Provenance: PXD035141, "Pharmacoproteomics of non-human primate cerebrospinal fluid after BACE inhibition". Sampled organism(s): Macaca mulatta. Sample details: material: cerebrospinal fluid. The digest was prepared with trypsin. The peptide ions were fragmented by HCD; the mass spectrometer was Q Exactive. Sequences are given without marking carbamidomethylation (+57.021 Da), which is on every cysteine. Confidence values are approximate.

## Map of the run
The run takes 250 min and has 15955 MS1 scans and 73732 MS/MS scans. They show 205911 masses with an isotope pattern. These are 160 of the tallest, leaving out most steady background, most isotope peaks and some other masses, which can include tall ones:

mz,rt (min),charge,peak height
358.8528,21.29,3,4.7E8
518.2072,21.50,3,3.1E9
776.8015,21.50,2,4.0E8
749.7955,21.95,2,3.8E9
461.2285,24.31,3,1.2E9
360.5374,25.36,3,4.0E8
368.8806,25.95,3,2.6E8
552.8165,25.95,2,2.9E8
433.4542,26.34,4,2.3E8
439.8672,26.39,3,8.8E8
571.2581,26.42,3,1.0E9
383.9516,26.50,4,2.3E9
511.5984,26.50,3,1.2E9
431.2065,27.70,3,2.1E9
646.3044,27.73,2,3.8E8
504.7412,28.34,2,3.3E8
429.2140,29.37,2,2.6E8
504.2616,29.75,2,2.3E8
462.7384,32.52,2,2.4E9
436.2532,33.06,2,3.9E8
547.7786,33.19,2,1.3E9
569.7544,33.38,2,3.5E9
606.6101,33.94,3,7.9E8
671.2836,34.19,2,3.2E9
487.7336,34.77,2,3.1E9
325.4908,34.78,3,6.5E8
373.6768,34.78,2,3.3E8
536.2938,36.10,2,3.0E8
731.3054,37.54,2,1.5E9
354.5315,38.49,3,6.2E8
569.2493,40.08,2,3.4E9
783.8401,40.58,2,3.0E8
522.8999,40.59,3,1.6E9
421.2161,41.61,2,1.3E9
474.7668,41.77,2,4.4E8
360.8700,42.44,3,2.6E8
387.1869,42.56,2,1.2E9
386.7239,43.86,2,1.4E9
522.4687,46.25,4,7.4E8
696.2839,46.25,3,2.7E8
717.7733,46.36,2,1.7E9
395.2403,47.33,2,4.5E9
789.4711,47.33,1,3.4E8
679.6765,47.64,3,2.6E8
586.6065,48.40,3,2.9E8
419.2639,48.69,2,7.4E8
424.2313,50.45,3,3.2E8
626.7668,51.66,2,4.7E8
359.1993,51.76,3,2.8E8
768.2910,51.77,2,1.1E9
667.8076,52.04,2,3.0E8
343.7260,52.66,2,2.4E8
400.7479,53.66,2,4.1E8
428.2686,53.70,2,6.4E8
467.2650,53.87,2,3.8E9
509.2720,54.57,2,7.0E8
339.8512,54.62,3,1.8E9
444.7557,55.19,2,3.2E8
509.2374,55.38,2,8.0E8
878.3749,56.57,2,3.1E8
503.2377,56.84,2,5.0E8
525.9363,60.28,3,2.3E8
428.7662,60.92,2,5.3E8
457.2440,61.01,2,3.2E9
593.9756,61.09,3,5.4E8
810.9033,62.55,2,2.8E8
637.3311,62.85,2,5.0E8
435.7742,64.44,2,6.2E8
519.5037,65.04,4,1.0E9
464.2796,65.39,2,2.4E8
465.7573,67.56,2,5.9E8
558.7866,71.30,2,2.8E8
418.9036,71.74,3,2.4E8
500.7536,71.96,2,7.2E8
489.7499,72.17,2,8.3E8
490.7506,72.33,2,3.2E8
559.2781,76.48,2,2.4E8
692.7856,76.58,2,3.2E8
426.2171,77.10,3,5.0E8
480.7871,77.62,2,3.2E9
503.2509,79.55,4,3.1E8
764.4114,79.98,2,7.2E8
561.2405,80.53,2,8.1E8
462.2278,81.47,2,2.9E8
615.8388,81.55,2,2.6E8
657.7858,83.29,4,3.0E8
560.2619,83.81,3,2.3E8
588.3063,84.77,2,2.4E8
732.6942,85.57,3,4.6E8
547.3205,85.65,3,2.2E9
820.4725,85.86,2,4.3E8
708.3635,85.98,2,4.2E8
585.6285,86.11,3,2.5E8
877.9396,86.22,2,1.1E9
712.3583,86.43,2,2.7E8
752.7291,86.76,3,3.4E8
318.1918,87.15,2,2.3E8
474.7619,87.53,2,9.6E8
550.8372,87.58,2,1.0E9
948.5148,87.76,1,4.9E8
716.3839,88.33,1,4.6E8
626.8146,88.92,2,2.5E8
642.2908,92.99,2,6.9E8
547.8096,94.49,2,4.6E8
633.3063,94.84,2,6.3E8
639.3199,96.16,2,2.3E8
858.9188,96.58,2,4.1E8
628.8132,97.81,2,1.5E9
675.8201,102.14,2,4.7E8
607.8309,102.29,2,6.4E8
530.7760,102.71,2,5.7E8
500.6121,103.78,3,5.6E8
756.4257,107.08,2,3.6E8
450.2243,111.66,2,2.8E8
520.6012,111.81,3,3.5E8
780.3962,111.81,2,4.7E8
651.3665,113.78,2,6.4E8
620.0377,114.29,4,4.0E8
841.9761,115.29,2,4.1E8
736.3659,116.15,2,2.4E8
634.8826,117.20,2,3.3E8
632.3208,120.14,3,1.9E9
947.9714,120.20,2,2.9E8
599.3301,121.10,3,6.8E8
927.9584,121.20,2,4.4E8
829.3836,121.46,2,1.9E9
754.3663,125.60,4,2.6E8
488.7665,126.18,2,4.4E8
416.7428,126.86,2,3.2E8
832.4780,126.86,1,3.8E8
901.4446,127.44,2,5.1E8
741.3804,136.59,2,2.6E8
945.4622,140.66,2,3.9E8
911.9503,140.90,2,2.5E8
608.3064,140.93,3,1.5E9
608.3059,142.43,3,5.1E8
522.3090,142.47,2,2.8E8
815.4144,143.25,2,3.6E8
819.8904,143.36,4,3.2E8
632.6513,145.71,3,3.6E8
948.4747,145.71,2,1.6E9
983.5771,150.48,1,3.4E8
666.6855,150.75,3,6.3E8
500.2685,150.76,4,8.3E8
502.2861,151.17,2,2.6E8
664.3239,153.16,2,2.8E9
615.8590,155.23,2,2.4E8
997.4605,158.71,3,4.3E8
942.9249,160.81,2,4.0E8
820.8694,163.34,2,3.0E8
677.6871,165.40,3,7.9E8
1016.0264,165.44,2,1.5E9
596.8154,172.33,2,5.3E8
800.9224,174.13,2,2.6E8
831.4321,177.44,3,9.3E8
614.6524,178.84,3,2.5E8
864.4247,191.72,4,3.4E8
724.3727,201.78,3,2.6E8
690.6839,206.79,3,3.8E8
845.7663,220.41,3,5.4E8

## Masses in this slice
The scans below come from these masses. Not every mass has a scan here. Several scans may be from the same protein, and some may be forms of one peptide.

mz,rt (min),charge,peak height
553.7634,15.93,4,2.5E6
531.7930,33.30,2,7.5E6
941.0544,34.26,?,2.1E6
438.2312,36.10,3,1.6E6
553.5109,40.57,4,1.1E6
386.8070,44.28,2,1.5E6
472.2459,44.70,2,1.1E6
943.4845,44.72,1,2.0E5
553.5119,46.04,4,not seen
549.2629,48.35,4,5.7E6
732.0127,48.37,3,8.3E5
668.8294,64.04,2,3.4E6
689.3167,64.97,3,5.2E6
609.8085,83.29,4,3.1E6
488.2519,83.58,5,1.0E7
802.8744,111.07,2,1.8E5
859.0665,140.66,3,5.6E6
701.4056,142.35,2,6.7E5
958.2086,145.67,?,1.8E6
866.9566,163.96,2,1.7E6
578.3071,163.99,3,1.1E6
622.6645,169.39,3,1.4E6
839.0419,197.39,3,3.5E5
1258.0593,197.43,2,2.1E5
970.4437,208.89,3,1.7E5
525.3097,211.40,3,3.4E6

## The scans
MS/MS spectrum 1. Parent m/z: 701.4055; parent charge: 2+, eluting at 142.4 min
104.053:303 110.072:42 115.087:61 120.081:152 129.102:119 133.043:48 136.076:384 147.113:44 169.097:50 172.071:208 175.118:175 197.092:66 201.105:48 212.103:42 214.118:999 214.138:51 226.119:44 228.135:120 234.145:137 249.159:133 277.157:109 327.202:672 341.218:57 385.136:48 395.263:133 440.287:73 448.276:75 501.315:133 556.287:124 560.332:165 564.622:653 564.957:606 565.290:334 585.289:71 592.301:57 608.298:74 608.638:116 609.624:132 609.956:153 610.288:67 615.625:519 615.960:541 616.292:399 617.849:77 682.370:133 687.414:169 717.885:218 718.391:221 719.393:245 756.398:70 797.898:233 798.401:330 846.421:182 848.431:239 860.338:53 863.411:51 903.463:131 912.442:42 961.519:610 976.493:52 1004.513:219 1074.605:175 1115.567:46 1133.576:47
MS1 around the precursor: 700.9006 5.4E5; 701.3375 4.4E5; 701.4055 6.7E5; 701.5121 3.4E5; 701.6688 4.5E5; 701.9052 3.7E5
Assigned peaks:
129.102 y1-H2O
147.113 y1
197.092 b2-NH3
214.118 b2
234.145 y2
327.202 b3
341.218 internal-NLI
440.287 b4
448.276 y4
719.393 y7
848.431 y8
961.519 y9
1074.605 y10
Candidate: VNLILEGVDTISK with an M+1 precursor
Confidence: secure
Protein: Beta-mannosidase (MANBA, A0A1D5QDB9)

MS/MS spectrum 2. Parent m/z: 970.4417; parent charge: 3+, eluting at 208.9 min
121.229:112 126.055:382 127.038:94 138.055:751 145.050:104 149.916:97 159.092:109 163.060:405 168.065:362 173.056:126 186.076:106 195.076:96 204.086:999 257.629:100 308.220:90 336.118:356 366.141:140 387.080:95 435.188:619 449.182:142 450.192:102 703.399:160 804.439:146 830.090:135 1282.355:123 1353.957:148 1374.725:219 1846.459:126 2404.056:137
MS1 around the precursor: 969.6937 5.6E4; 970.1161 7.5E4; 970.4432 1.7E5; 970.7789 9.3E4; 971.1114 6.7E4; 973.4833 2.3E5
Assigned peaks: none made
Candidate: unidentified

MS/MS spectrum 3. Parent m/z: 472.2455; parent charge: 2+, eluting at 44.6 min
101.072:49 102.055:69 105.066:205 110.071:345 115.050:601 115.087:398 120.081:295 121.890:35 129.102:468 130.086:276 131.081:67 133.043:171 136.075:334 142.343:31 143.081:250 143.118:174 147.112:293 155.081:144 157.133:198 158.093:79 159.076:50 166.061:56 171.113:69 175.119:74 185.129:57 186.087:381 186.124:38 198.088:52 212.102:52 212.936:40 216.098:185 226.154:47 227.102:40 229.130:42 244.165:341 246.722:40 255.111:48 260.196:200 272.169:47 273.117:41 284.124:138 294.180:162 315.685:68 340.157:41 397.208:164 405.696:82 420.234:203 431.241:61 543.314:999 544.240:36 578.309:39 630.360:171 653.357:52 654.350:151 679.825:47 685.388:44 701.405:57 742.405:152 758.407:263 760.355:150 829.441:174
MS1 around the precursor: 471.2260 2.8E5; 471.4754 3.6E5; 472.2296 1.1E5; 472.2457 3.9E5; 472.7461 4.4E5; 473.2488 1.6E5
Assigned peaks:
101.072 Q immonium
102.055 E immonium
115.050 b1
129.102 y1-H2O
130.086 y1-NH3
147.112 y1
158.093 a2
186.087 b2
255.111 b3-H2O
260.196 y2
273.117 b3
284.124 internal-PGE
397.208 internal-PGEL
543.314 y5
653.357 y6-H2O
654.350 y6-NH3
758.407 y7
829.441 y8
Candidate: (carb)-AASQPGELK
Confidence: probable
Protein: Carboxypeptidase E (CPE, F7FE30)

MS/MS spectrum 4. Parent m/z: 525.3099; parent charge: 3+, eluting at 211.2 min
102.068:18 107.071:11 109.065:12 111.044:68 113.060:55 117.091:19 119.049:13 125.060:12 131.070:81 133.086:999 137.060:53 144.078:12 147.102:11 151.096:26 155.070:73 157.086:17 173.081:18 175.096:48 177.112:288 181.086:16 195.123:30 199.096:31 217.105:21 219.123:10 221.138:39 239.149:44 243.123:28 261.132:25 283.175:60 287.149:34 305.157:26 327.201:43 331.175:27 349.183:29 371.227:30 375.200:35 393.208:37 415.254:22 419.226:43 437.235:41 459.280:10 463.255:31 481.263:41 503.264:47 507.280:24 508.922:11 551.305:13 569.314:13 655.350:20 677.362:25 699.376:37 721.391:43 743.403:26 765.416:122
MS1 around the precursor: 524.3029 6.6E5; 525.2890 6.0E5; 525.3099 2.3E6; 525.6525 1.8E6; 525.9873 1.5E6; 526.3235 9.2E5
Assigned peaks: none made
Candidate: not identified

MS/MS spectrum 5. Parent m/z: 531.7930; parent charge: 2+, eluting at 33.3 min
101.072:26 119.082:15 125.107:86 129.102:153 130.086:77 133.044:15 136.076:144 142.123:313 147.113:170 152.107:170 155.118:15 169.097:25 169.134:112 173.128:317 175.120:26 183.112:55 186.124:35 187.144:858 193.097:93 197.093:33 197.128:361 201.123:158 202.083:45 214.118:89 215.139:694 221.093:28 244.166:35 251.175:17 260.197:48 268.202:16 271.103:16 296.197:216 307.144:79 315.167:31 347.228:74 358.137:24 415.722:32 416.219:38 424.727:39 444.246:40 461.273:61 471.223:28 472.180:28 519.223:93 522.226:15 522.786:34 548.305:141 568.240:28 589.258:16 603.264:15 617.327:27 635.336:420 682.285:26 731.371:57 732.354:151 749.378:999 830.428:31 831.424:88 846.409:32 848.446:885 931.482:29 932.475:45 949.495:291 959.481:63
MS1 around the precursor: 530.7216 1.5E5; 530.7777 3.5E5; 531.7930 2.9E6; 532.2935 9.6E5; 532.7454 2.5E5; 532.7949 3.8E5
Assigned peaks:
129.102 y1-H2O
130.086 y1-NH3
147.113 y1
173.128 internal-TV-CO
183.112 internal-TV-H2O
186.124 internal-VN-CO
187.144 a2
197.128 b2-H2O
201.123 internal-TV
202.083 internal-NS
214.118 internal-VN
215.139 b2
260.197 y2
296.197 b3-H2O
315.167 internal-TVN
347.228 y3
415.722 y8-H2O++
424.727 y8++
444.246 y4-NH3
461.273 y4
522.786 p-H2O++
548.305 y5
617.327 y6-H2O
635.336 y6
731.371 y7-H2O
732.354 y7-NH3
749.378 y7
830.428 y8-H2O
831.424 y8-NH3
848.446 y8
931.482 y9-H2O
932.475 y9-NH3
949.495 y9
Candidate: LTVNSSNSIK
Confidence: secure
Protein: Neural cell adhesion molecule L1-like protein (CHL1, A0A5F8A5U0)

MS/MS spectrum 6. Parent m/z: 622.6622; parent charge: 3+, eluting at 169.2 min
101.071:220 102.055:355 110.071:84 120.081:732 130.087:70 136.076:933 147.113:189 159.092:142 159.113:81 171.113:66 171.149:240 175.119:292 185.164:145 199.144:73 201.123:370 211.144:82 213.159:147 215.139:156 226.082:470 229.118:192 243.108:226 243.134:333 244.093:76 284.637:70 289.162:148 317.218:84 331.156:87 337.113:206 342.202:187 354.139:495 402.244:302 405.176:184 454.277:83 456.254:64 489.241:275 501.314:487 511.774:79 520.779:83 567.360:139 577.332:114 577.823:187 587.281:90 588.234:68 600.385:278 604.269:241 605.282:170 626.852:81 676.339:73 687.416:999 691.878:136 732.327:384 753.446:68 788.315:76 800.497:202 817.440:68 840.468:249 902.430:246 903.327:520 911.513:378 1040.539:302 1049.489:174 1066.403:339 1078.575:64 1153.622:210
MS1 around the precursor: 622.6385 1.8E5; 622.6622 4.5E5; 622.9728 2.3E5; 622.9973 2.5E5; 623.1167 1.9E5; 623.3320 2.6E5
Assigned peaks:
101.071 Q immonium
102.055 a1
110.071 H immonium
130.087 y1-NH3
147.113 y1
159.092 W immonium
159.113 y3++
226.082 b2-H2O
244.093 b2
317.218 y3
342.202 internal-LEV
354.139 b3-H2O
454.277 y4
456.254 y8++
511.774 y9-H2O++
520.779 y9++
567.360 y5
577.332 y10++
626.852 y11++
753.446 y6
840.468 y7
911.513 y8
1040.539 y9
1153.622 y10
Candidate: ENQLEVLEASWLHGLK
Confidence: secure
Protein: Leucine rich alpha-2-glycoprotein 1 (LRG1, F7HCV8)

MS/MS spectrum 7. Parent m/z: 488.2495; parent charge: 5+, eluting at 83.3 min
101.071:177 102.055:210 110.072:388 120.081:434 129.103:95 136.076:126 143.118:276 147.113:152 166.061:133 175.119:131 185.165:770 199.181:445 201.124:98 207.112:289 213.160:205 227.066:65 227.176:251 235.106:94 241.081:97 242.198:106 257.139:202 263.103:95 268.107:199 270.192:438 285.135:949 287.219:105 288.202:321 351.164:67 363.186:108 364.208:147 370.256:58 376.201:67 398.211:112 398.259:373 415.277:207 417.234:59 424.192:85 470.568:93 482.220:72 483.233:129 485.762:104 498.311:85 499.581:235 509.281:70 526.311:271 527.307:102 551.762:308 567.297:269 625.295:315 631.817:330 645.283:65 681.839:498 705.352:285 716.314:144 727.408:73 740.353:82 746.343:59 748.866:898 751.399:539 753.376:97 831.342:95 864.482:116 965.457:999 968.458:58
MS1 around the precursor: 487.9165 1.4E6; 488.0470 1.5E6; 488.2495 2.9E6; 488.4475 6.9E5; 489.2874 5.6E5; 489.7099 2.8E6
Assigned peaks:
101.071 Q immonium
102.055 E immonium
110.072 H immonium
120.081 F immonium
136.076 Y immonium
175.119 y1
242.198 a2
270.192 b2
288.202 y2
370.256 a3
417.234 y6++
470.568 y10+++
485.762 y7++
498.311 a4
499.581 y11+++
509.281 b4-NH3
526.311 b4
567.297 y8++
631.817 y9++
705.352 y10++
740.353 y11-NH3++
748.866 y11++
Candidate: RLQQEDGISFEYHRYPELR with an M+1 precursor
Confidence: secure
Protein: Carboxypeptidase E (CPE, F7FE30)

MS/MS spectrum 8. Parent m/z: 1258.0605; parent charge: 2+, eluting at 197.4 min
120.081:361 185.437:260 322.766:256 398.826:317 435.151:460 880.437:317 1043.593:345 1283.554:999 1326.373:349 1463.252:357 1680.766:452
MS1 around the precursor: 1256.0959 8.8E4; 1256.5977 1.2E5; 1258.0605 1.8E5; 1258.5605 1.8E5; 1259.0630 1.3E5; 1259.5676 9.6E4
Assigned peaks:
120.081 F immonium
435.151 b4
880.437 y7
1283.554 y10
Candidate: DGFDISSNPWICDQNLSDLYR
Confidence: uncertain
Protein: Leucine rich alpha-2-glycoprotein 1 (LRG1, F7HCV8), if the peptide is right

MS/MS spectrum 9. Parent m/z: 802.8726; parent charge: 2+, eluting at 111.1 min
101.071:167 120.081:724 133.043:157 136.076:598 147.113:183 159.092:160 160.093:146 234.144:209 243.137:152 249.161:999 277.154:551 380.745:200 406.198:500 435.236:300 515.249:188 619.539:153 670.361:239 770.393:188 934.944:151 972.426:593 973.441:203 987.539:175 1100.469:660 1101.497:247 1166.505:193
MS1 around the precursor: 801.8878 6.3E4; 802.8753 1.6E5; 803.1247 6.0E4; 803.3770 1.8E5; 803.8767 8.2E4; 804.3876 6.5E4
Assigned peaks:
101.071 Q immonium
133.043 C(cam) immonium
136.076 Y immonium
249.161 a2
277.154 b2
406.198 b3
435.236 y3
972.426 y7
Candidate: YLEVQYDCVPYR
Confidence: probable
Protein: a variant or close relative of Adhesion G protein-coupled receptor L1 (ADGRL1, A0A5F7ZDZ1)

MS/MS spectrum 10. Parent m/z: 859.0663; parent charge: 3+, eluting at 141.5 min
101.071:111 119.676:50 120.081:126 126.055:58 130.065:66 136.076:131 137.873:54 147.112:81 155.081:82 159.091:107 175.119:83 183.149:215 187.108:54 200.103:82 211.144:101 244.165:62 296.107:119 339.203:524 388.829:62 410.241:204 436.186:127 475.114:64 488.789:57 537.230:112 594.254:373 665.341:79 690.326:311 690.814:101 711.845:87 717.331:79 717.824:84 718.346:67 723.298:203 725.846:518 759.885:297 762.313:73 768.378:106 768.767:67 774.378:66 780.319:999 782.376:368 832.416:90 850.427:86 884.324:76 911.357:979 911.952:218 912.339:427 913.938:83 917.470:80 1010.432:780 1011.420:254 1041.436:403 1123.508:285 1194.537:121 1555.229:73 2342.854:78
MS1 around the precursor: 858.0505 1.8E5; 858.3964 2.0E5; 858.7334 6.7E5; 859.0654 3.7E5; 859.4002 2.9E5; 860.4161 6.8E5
Assigned peaks: none made
Candidate: unidentified

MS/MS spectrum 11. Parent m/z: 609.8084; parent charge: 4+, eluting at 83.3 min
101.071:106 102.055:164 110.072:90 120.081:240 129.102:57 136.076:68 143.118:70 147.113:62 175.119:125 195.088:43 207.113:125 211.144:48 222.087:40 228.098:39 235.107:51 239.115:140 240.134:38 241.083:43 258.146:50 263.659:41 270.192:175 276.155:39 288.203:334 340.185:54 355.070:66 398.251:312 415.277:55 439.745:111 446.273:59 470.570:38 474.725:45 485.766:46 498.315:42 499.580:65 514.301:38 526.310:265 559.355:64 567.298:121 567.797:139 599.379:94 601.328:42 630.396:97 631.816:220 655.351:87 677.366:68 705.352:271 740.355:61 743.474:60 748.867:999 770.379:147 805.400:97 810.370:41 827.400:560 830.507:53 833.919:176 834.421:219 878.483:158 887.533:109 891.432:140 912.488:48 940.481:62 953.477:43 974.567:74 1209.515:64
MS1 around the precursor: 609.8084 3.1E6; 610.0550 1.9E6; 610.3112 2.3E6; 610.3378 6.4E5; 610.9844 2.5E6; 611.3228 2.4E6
Assigned peaks:
101.071 Q immonium
102.055 E immonium
110.072 H immonium
120.081 F immonium
136.076 Y immonium
175.119 y1
207.113 internal-SF-CO
235.107 internal-SF
240.134 internal-GIS-H2O
258.146 internal-GIS
263.659 b4++
270.192 b2
288.203 y2
340.185 internal-PEL
398.251 b3
470.570 y10+++
485.766 y7++
498.315 a4
499.580 y11+++
514.301 y4
526.310 b4
567.298 y8++
567.797 y8++ isotope
631.816 y9++
655.351 b5
677.366 y5
705.352 y10++
740.355 y11-NH3++
748.867 y11++
770.379 b6
810.370 b7-NH3
827.400 b7
833.919 y13++
834.421 y13++ isotope
891.432 y14++
912.488 a8
940.481 b8
Candidate: RLQQEDGISFEYHRYPELR
Confidence: secure
Protein: Carboxypeptidase E (CPE, F7FE30)

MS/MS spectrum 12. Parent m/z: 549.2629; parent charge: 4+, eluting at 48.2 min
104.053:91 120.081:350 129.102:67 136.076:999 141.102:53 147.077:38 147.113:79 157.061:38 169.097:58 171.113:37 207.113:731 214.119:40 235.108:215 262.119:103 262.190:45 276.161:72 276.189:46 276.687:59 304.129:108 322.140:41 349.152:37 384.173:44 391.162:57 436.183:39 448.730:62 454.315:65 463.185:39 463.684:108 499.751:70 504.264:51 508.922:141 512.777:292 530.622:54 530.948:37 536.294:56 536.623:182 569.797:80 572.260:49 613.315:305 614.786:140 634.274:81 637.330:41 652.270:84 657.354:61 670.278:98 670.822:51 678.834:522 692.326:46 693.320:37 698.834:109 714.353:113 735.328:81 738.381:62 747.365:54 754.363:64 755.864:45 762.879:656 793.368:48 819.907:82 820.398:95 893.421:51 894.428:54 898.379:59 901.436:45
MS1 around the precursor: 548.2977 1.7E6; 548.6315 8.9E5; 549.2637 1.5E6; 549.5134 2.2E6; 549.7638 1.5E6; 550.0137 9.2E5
Assigned peaks:
104.053 M immonium
120.081 F immonium
129.102 y1-H2O
136.076 Y immonium
141.102 internal-PA-CO
147.113 y1
169.097 internal-PA
207.113 a2
235.108 b2
262.119 internal-FN
304.129 b3-H2O
322.140 b3
349.152 internal-SFN
391.162 b4-H2O
436.183 internal-SSFN
504.264 y8-NH3++
508.922 y13+++
512.777 y8++
569.797 y9++
613.315 y10++
652.270 b6-H2O
657.354 y5
670.278 b6
678.834 y11++
714.353 y12++
754.363 y13-NH3++
762.879 y13++
819.907 y14++
Candidate: AYSSFNPAMSNPNRPPCRK
Confidence: secure
Protein: Carboxypeptidase E (CPE, F7FE30)

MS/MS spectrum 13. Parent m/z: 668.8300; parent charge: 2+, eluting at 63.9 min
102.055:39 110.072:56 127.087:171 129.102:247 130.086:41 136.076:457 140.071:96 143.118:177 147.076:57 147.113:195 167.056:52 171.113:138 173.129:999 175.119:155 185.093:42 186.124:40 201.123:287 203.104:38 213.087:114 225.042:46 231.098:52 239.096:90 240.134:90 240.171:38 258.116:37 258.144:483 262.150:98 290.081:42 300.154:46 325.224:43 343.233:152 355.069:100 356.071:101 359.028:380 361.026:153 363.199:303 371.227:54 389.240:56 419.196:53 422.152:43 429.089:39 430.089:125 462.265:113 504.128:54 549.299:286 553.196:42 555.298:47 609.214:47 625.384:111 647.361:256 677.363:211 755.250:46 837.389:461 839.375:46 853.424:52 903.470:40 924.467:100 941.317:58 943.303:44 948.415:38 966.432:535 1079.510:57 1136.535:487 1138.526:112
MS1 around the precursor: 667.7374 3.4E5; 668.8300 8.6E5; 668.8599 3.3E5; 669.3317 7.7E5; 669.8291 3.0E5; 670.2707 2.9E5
Assigned peaks:
102.055 E immonium
143.118 internal-IG-CO
171.113 internal-IG
173.129 a2
175.119 y1
201.123 b2
240.134 b3-H2O
258.144 b3
262.150 y2
290.081 internal-EC
300.154 internal-GLE
343.233 a4
363.199 y3
371.227 b4
419.196 y7++
462.265 y4
549.299 y5
677.363 y6
837.389 y7
948.415 y8-H2O
966.432 y8
1079.510 y9
1136.535 y10
Candidate: SIGLECQSVTSR
Confidence: secure
Protein: Cysteine-rich secreted protein FIZZ3 (EGK_10033, G7NN95)

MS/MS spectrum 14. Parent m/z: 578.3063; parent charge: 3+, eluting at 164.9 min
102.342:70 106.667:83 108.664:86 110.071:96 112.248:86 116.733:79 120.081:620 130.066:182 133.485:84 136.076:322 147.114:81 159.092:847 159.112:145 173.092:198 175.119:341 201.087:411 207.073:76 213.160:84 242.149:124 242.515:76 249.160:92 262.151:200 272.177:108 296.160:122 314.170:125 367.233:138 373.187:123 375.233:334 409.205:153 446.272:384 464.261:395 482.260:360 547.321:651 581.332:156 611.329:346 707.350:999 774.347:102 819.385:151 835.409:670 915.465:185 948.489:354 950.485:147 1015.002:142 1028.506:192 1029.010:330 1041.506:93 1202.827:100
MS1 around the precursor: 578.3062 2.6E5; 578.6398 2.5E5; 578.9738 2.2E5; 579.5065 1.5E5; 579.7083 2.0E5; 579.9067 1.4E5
Assigned peaks:
159.092 W immonium
173.092 a2
175.119 y1
201.087 b2
213.160 internal-LV
242.149 internal-LQ
262.151 y2
296.160 b3-H2O
314.170 b3
373.187 internal-SVW
375.233 y3
409.205 y7-H2O++
446.272 y4
482.260 b5-H2O
547.321 y5
581.332 b6-H2O
707.350 y6
835.409 y7
948.489 y8
Candidate: EALVSVWLQCTAISR
Confidence: secure
Protein: Carboxypeptidase E (CPE, F7FE30)

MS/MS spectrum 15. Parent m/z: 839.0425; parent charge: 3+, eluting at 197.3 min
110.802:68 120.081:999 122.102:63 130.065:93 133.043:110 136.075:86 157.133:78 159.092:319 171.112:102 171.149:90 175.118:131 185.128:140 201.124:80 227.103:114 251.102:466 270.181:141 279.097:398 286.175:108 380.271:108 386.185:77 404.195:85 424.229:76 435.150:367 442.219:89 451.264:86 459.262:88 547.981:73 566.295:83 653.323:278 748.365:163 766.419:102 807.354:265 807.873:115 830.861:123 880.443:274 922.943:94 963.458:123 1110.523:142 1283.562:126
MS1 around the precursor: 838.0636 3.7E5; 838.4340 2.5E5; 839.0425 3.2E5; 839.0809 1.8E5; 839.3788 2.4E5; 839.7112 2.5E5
Assigned peaks:
120.081 F immonium
133.043 C(cam) immonium
136.075 Y immonium
159.092 W immonium
175.118 y1
201.124 internal-IS
435.150 b4
451.264 y3
566.295 y4
653.323 y5
880.443 y7
1283.562 y10
Candidate: DGFDISSNPWICDQNLSDLYR
Confidence: probable
Protein: Leucine rich alpha-2-glycoprotein 1 (LRG1, F7HCV8)

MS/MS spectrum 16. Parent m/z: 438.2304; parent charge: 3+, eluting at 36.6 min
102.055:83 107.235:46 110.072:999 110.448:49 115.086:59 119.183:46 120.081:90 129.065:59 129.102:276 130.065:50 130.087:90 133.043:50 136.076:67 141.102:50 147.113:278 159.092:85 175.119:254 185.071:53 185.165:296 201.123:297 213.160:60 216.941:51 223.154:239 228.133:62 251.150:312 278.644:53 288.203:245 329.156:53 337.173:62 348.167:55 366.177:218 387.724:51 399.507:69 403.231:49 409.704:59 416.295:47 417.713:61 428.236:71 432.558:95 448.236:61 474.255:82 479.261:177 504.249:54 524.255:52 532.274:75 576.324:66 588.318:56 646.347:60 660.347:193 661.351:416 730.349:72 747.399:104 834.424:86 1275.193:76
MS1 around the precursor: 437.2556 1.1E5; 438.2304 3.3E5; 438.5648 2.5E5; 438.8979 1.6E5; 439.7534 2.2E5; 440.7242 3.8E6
Assigned peaks:
110.072 H immonium
129.102 y1-H2O
130.087 y1-NH3
133.043 C(cam) immonium
147.113 y1
201.123 internal-LS
223.154 a2
251.150 b2
337.173 y5-NH3++
348.167 b3-H2O
366.177 b3
416.295 y3
417.713 y7++
432.558 p-NH3+++
474.255 y8++
479.261 b4
576.324 y4
588.318 y10++
747.399 y6
834.424 y7
Candidate: HLDLSGNCLRK
Confidence: secure
Protein: Leucine rich alpha-2-glycoprotein 1 (LRG1, F7HCV8)

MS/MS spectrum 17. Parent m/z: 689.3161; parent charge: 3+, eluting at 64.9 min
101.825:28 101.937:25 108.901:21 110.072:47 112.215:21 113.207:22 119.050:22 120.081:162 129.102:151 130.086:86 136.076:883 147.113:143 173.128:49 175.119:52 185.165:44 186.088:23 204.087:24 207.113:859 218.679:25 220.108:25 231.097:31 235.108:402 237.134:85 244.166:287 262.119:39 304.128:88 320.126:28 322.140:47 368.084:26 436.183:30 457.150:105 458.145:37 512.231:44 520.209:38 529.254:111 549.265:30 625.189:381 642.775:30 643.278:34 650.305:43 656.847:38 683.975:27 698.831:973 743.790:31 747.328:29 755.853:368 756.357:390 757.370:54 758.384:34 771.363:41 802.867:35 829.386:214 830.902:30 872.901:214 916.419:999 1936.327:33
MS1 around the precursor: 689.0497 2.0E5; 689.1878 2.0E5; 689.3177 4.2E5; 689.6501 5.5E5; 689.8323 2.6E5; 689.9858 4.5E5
Relative to scan 12, this peptide measures about 128.10 Da lighter. Recurring here: that scan's b2 and b3. Moved by the same mass, divided by the ion's charge: scan 12's y5 to 529.254 (y4 here), y10++ to 549.265 (y9++ here), y12++ to 650.305 (y11++ here), y13++ to 698.831 (y12++ here), y14++ to 755.853 (y13++ here).
Assigned peaks:
120.081 F immonium
136.076 Y immonium
175.119 y1
207.113 a2
235.108 b2
262.119 internal-FN
304.128 b3-H2O
322.140 b3
436.183 internal-SSFN
512.231 y4-NH3
529.254 y4
549.265 y9++
650.305 y11++
698.831 y12++
755.853 y13++
756.357 y13++ isotope
829.386 y14++
872.901 y15++
916.419 y16++
Candidate: AYSSFNPAMSNPNRPPCR
Confidence: secure
Protein: Carboxypeptidase E (CPE, F7FE30)

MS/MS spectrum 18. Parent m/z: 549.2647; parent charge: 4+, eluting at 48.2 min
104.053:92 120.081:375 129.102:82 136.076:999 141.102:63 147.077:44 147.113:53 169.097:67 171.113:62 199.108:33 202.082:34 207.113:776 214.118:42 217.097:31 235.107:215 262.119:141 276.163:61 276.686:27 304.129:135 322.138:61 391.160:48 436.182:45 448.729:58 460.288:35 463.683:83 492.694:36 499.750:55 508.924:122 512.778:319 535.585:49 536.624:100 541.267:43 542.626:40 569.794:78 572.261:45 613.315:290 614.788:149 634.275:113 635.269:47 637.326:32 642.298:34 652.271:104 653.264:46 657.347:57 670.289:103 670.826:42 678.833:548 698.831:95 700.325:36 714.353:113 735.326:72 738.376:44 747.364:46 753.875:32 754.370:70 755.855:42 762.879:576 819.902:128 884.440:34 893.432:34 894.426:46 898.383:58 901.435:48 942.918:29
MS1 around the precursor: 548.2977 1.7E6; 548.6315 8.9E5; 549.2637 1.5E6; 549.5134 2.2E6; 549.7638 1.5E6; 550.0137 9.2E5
The same precursor as scan 12 and at about the same time. Recurring here: scan 12's y8++, y9++, y10++, y11++, y12++, y13++, y13+++ and y14++.
Assigned peaks:
104.053 M immonium
120.081 F immonium
129.102 y1-H2O
136.076 Y immonium
141.102 internal-PA-CO
147.113 y1
169.097 internal-PA
202.082 internal-SN
207.113 a2
217.097 b2-H2O
235.107 b2
262.119 internal-FN
304.129 b3-H2O
322.138 b3
391.160 b4-H2O
436.182 internal-SSFN
508.924 y13+++
512.778 y8++
569.794 y9++
613.315 y10++
652.271 b6-H2O
653.264 b6-NH3
657.347 y5
670.289 b6
678.833 y11++
714.353 y12++
753.875 y13-H2O++
754.370 y13-NH3++
762.879 y13++
819.902 y14++
884.440 y15-H2O++
893.432 y15++
Candidate: AYSSFNPAMSNPNRPPCRK
Confidence: secure
Protein: Carboxypeptidase E (CPE, F7FE30)

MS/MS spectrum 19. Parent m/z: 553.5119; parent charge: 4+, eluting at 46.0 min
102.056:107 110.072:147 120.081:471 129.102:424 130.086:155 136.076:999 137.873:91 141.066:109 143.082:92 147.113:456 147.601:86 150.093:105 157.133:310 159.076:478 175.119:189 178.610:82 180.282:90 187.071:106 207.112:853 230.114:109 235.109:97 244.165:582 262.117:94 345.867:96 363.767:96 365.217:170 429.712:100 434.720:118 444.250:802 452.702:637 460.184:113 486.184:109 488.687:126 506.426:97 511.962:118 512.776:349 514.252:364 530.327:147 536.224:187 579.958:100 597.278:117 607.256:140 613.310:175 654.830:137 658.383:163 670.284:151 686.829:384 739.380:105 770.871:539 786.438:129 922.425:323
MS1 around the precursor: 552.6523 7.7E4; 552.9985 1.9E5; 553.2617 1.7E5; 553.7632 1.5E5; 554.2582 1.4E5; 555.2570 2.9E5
Assigned peaks:
120.081 F immonium
129.102 y1-H2O
130.086 y1-NH3
136.076 Y immonium
147.113 y1
207.112 a2
235.109 b2
262.117 internal-FN
512.776 y8++
514.252 y13+++
613.310 y10++
654.830 y11-CH4SO++
670.284 b6
686.829 y11++
770.871 y13++
Candidate: AYSSFNPAM(ox)SNPNRPPCRK with an M+1 precursor
Confidence: probable
Protein: Carboxypeptidase E (CPE, F7FE30)

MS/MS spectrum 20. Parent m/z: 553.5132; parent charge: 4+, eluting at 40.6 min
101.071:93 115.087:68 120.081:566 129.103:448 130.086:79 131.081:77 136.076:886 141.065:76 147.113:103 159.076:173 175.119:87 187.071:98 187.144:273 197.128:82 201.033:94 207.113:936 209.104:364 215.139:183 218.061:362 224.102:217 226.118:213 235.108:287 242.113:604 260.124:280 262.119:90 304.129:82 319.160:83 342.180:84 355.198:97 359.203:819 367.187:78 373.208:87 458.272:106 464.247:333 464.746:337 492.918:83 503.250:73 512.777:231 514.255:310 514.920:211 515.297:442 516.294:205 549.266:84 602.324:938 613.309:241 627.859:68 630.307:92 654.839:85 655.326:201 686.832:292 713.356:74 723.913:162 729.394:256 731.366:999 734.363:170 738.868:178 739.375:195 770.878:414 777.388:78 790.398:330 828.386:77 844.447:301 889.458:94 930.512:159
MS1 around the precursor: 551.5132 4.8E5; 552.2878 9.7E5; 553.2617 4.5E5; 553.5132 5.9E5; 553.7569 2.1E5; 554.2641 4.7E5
Assigned peaks:
120.081 F immonium
129.103 y1-H2O
130.086 y1-NH3
136.076 Y immonium
147.113 y1
207.113 a2
235.108 b2
304.129 b3-H2O
464.247 y7++
464.746 y7++ isotope
512.777 y8++
514.255 y13+++
613.309 y10++
630.307 y16+++
686.832 y11++
770.878 y13++
Candidate: AYSSFNPAM(ox)SNPNRPPCRK with an M+1 precursor
Confidence: probable
Protein: Carboxypeptidase E (CPE, F7FE30)

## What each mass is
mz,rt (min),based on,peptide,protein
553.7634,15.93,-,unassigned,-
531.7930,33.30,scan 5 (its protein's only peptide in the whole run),LTVNSSNSIK,CHL1 (rests on one peptide)
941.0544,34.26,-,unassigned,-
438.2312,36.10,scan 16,HLDLSGNCLRK,LRG1
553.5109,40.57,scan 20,AYSSFNPAM(ox)SNPNRPPCRK with an M+1 precursor,CPE
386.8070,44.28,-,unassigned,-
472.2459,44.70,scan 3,(carb)-AASQPGELK,CPE
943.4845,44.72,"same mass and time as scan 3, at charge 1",(carb)-AASQPGELK,CPE
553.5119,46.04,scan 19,AYSSFNPAM(ox)SNPNRPPCRK with an M+1 precursor,CPE
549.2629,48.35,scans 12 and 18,AYSSFNPAMSNPNRPPCRK,CPE
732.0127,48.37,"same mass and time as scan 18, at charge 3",AYSSFNPAMSNPNRPPCRK,CPE
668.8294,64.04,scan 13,SIGLECQSVTSR,Cysteine-rich secreted protein FIZZ3 (G7NN95)
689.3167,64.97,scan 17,AYSSFNPAMSNPNRPPCR,CPE
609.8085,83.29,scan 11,RLQQEDGISFEYHRYPELR,CPE
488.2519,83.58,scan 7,RLQQEDGISFEYHRYPELR with an M+1 precursor,CPE
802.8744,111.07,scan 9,YLEVQYDCVPYR,a variant or close relative of ADGRL1
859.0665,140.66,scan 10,unassigned,-
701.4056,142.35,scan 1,VNLILEGVDTISK with an M+1 precursor,MANBA
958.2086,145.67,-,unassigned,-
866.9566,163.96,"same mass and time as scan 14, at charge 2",EALVSVWLQCTAISR,CPE
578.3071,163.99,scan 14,EALVSVWLQCTAISR,CPE
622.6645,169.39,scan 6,ENQLEVLEASWLHGLK,LRG1
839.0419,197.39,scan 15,DGFDISSNPWICDQNLSDLYR,LRG1
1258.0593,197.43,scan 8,DGFDISSNPWICDQNLSDLYR (uncertain),"LRG1, if the peptide is right"
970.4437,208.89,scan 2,unassigned,-
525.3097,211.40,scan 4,unassigned,-

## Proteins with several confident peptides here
- Scans 3, 7, 11, 12, 14, 17, 18, 19 and 20: 5 peptides of Carboxypeptidase E (CPE, F7FE30). These scans cover residues 42-75, 165-173 and 284-302 of its 476 residues.
- Scans 6, 15 and 16: 3 peptides of Leucine rich alpha-2-glycoprotein 1 (LRG1, F7HCV8). These scans cover residues 185-200, 204-214 and 328-348 of its 383 residues. Scan 8 may belong here too.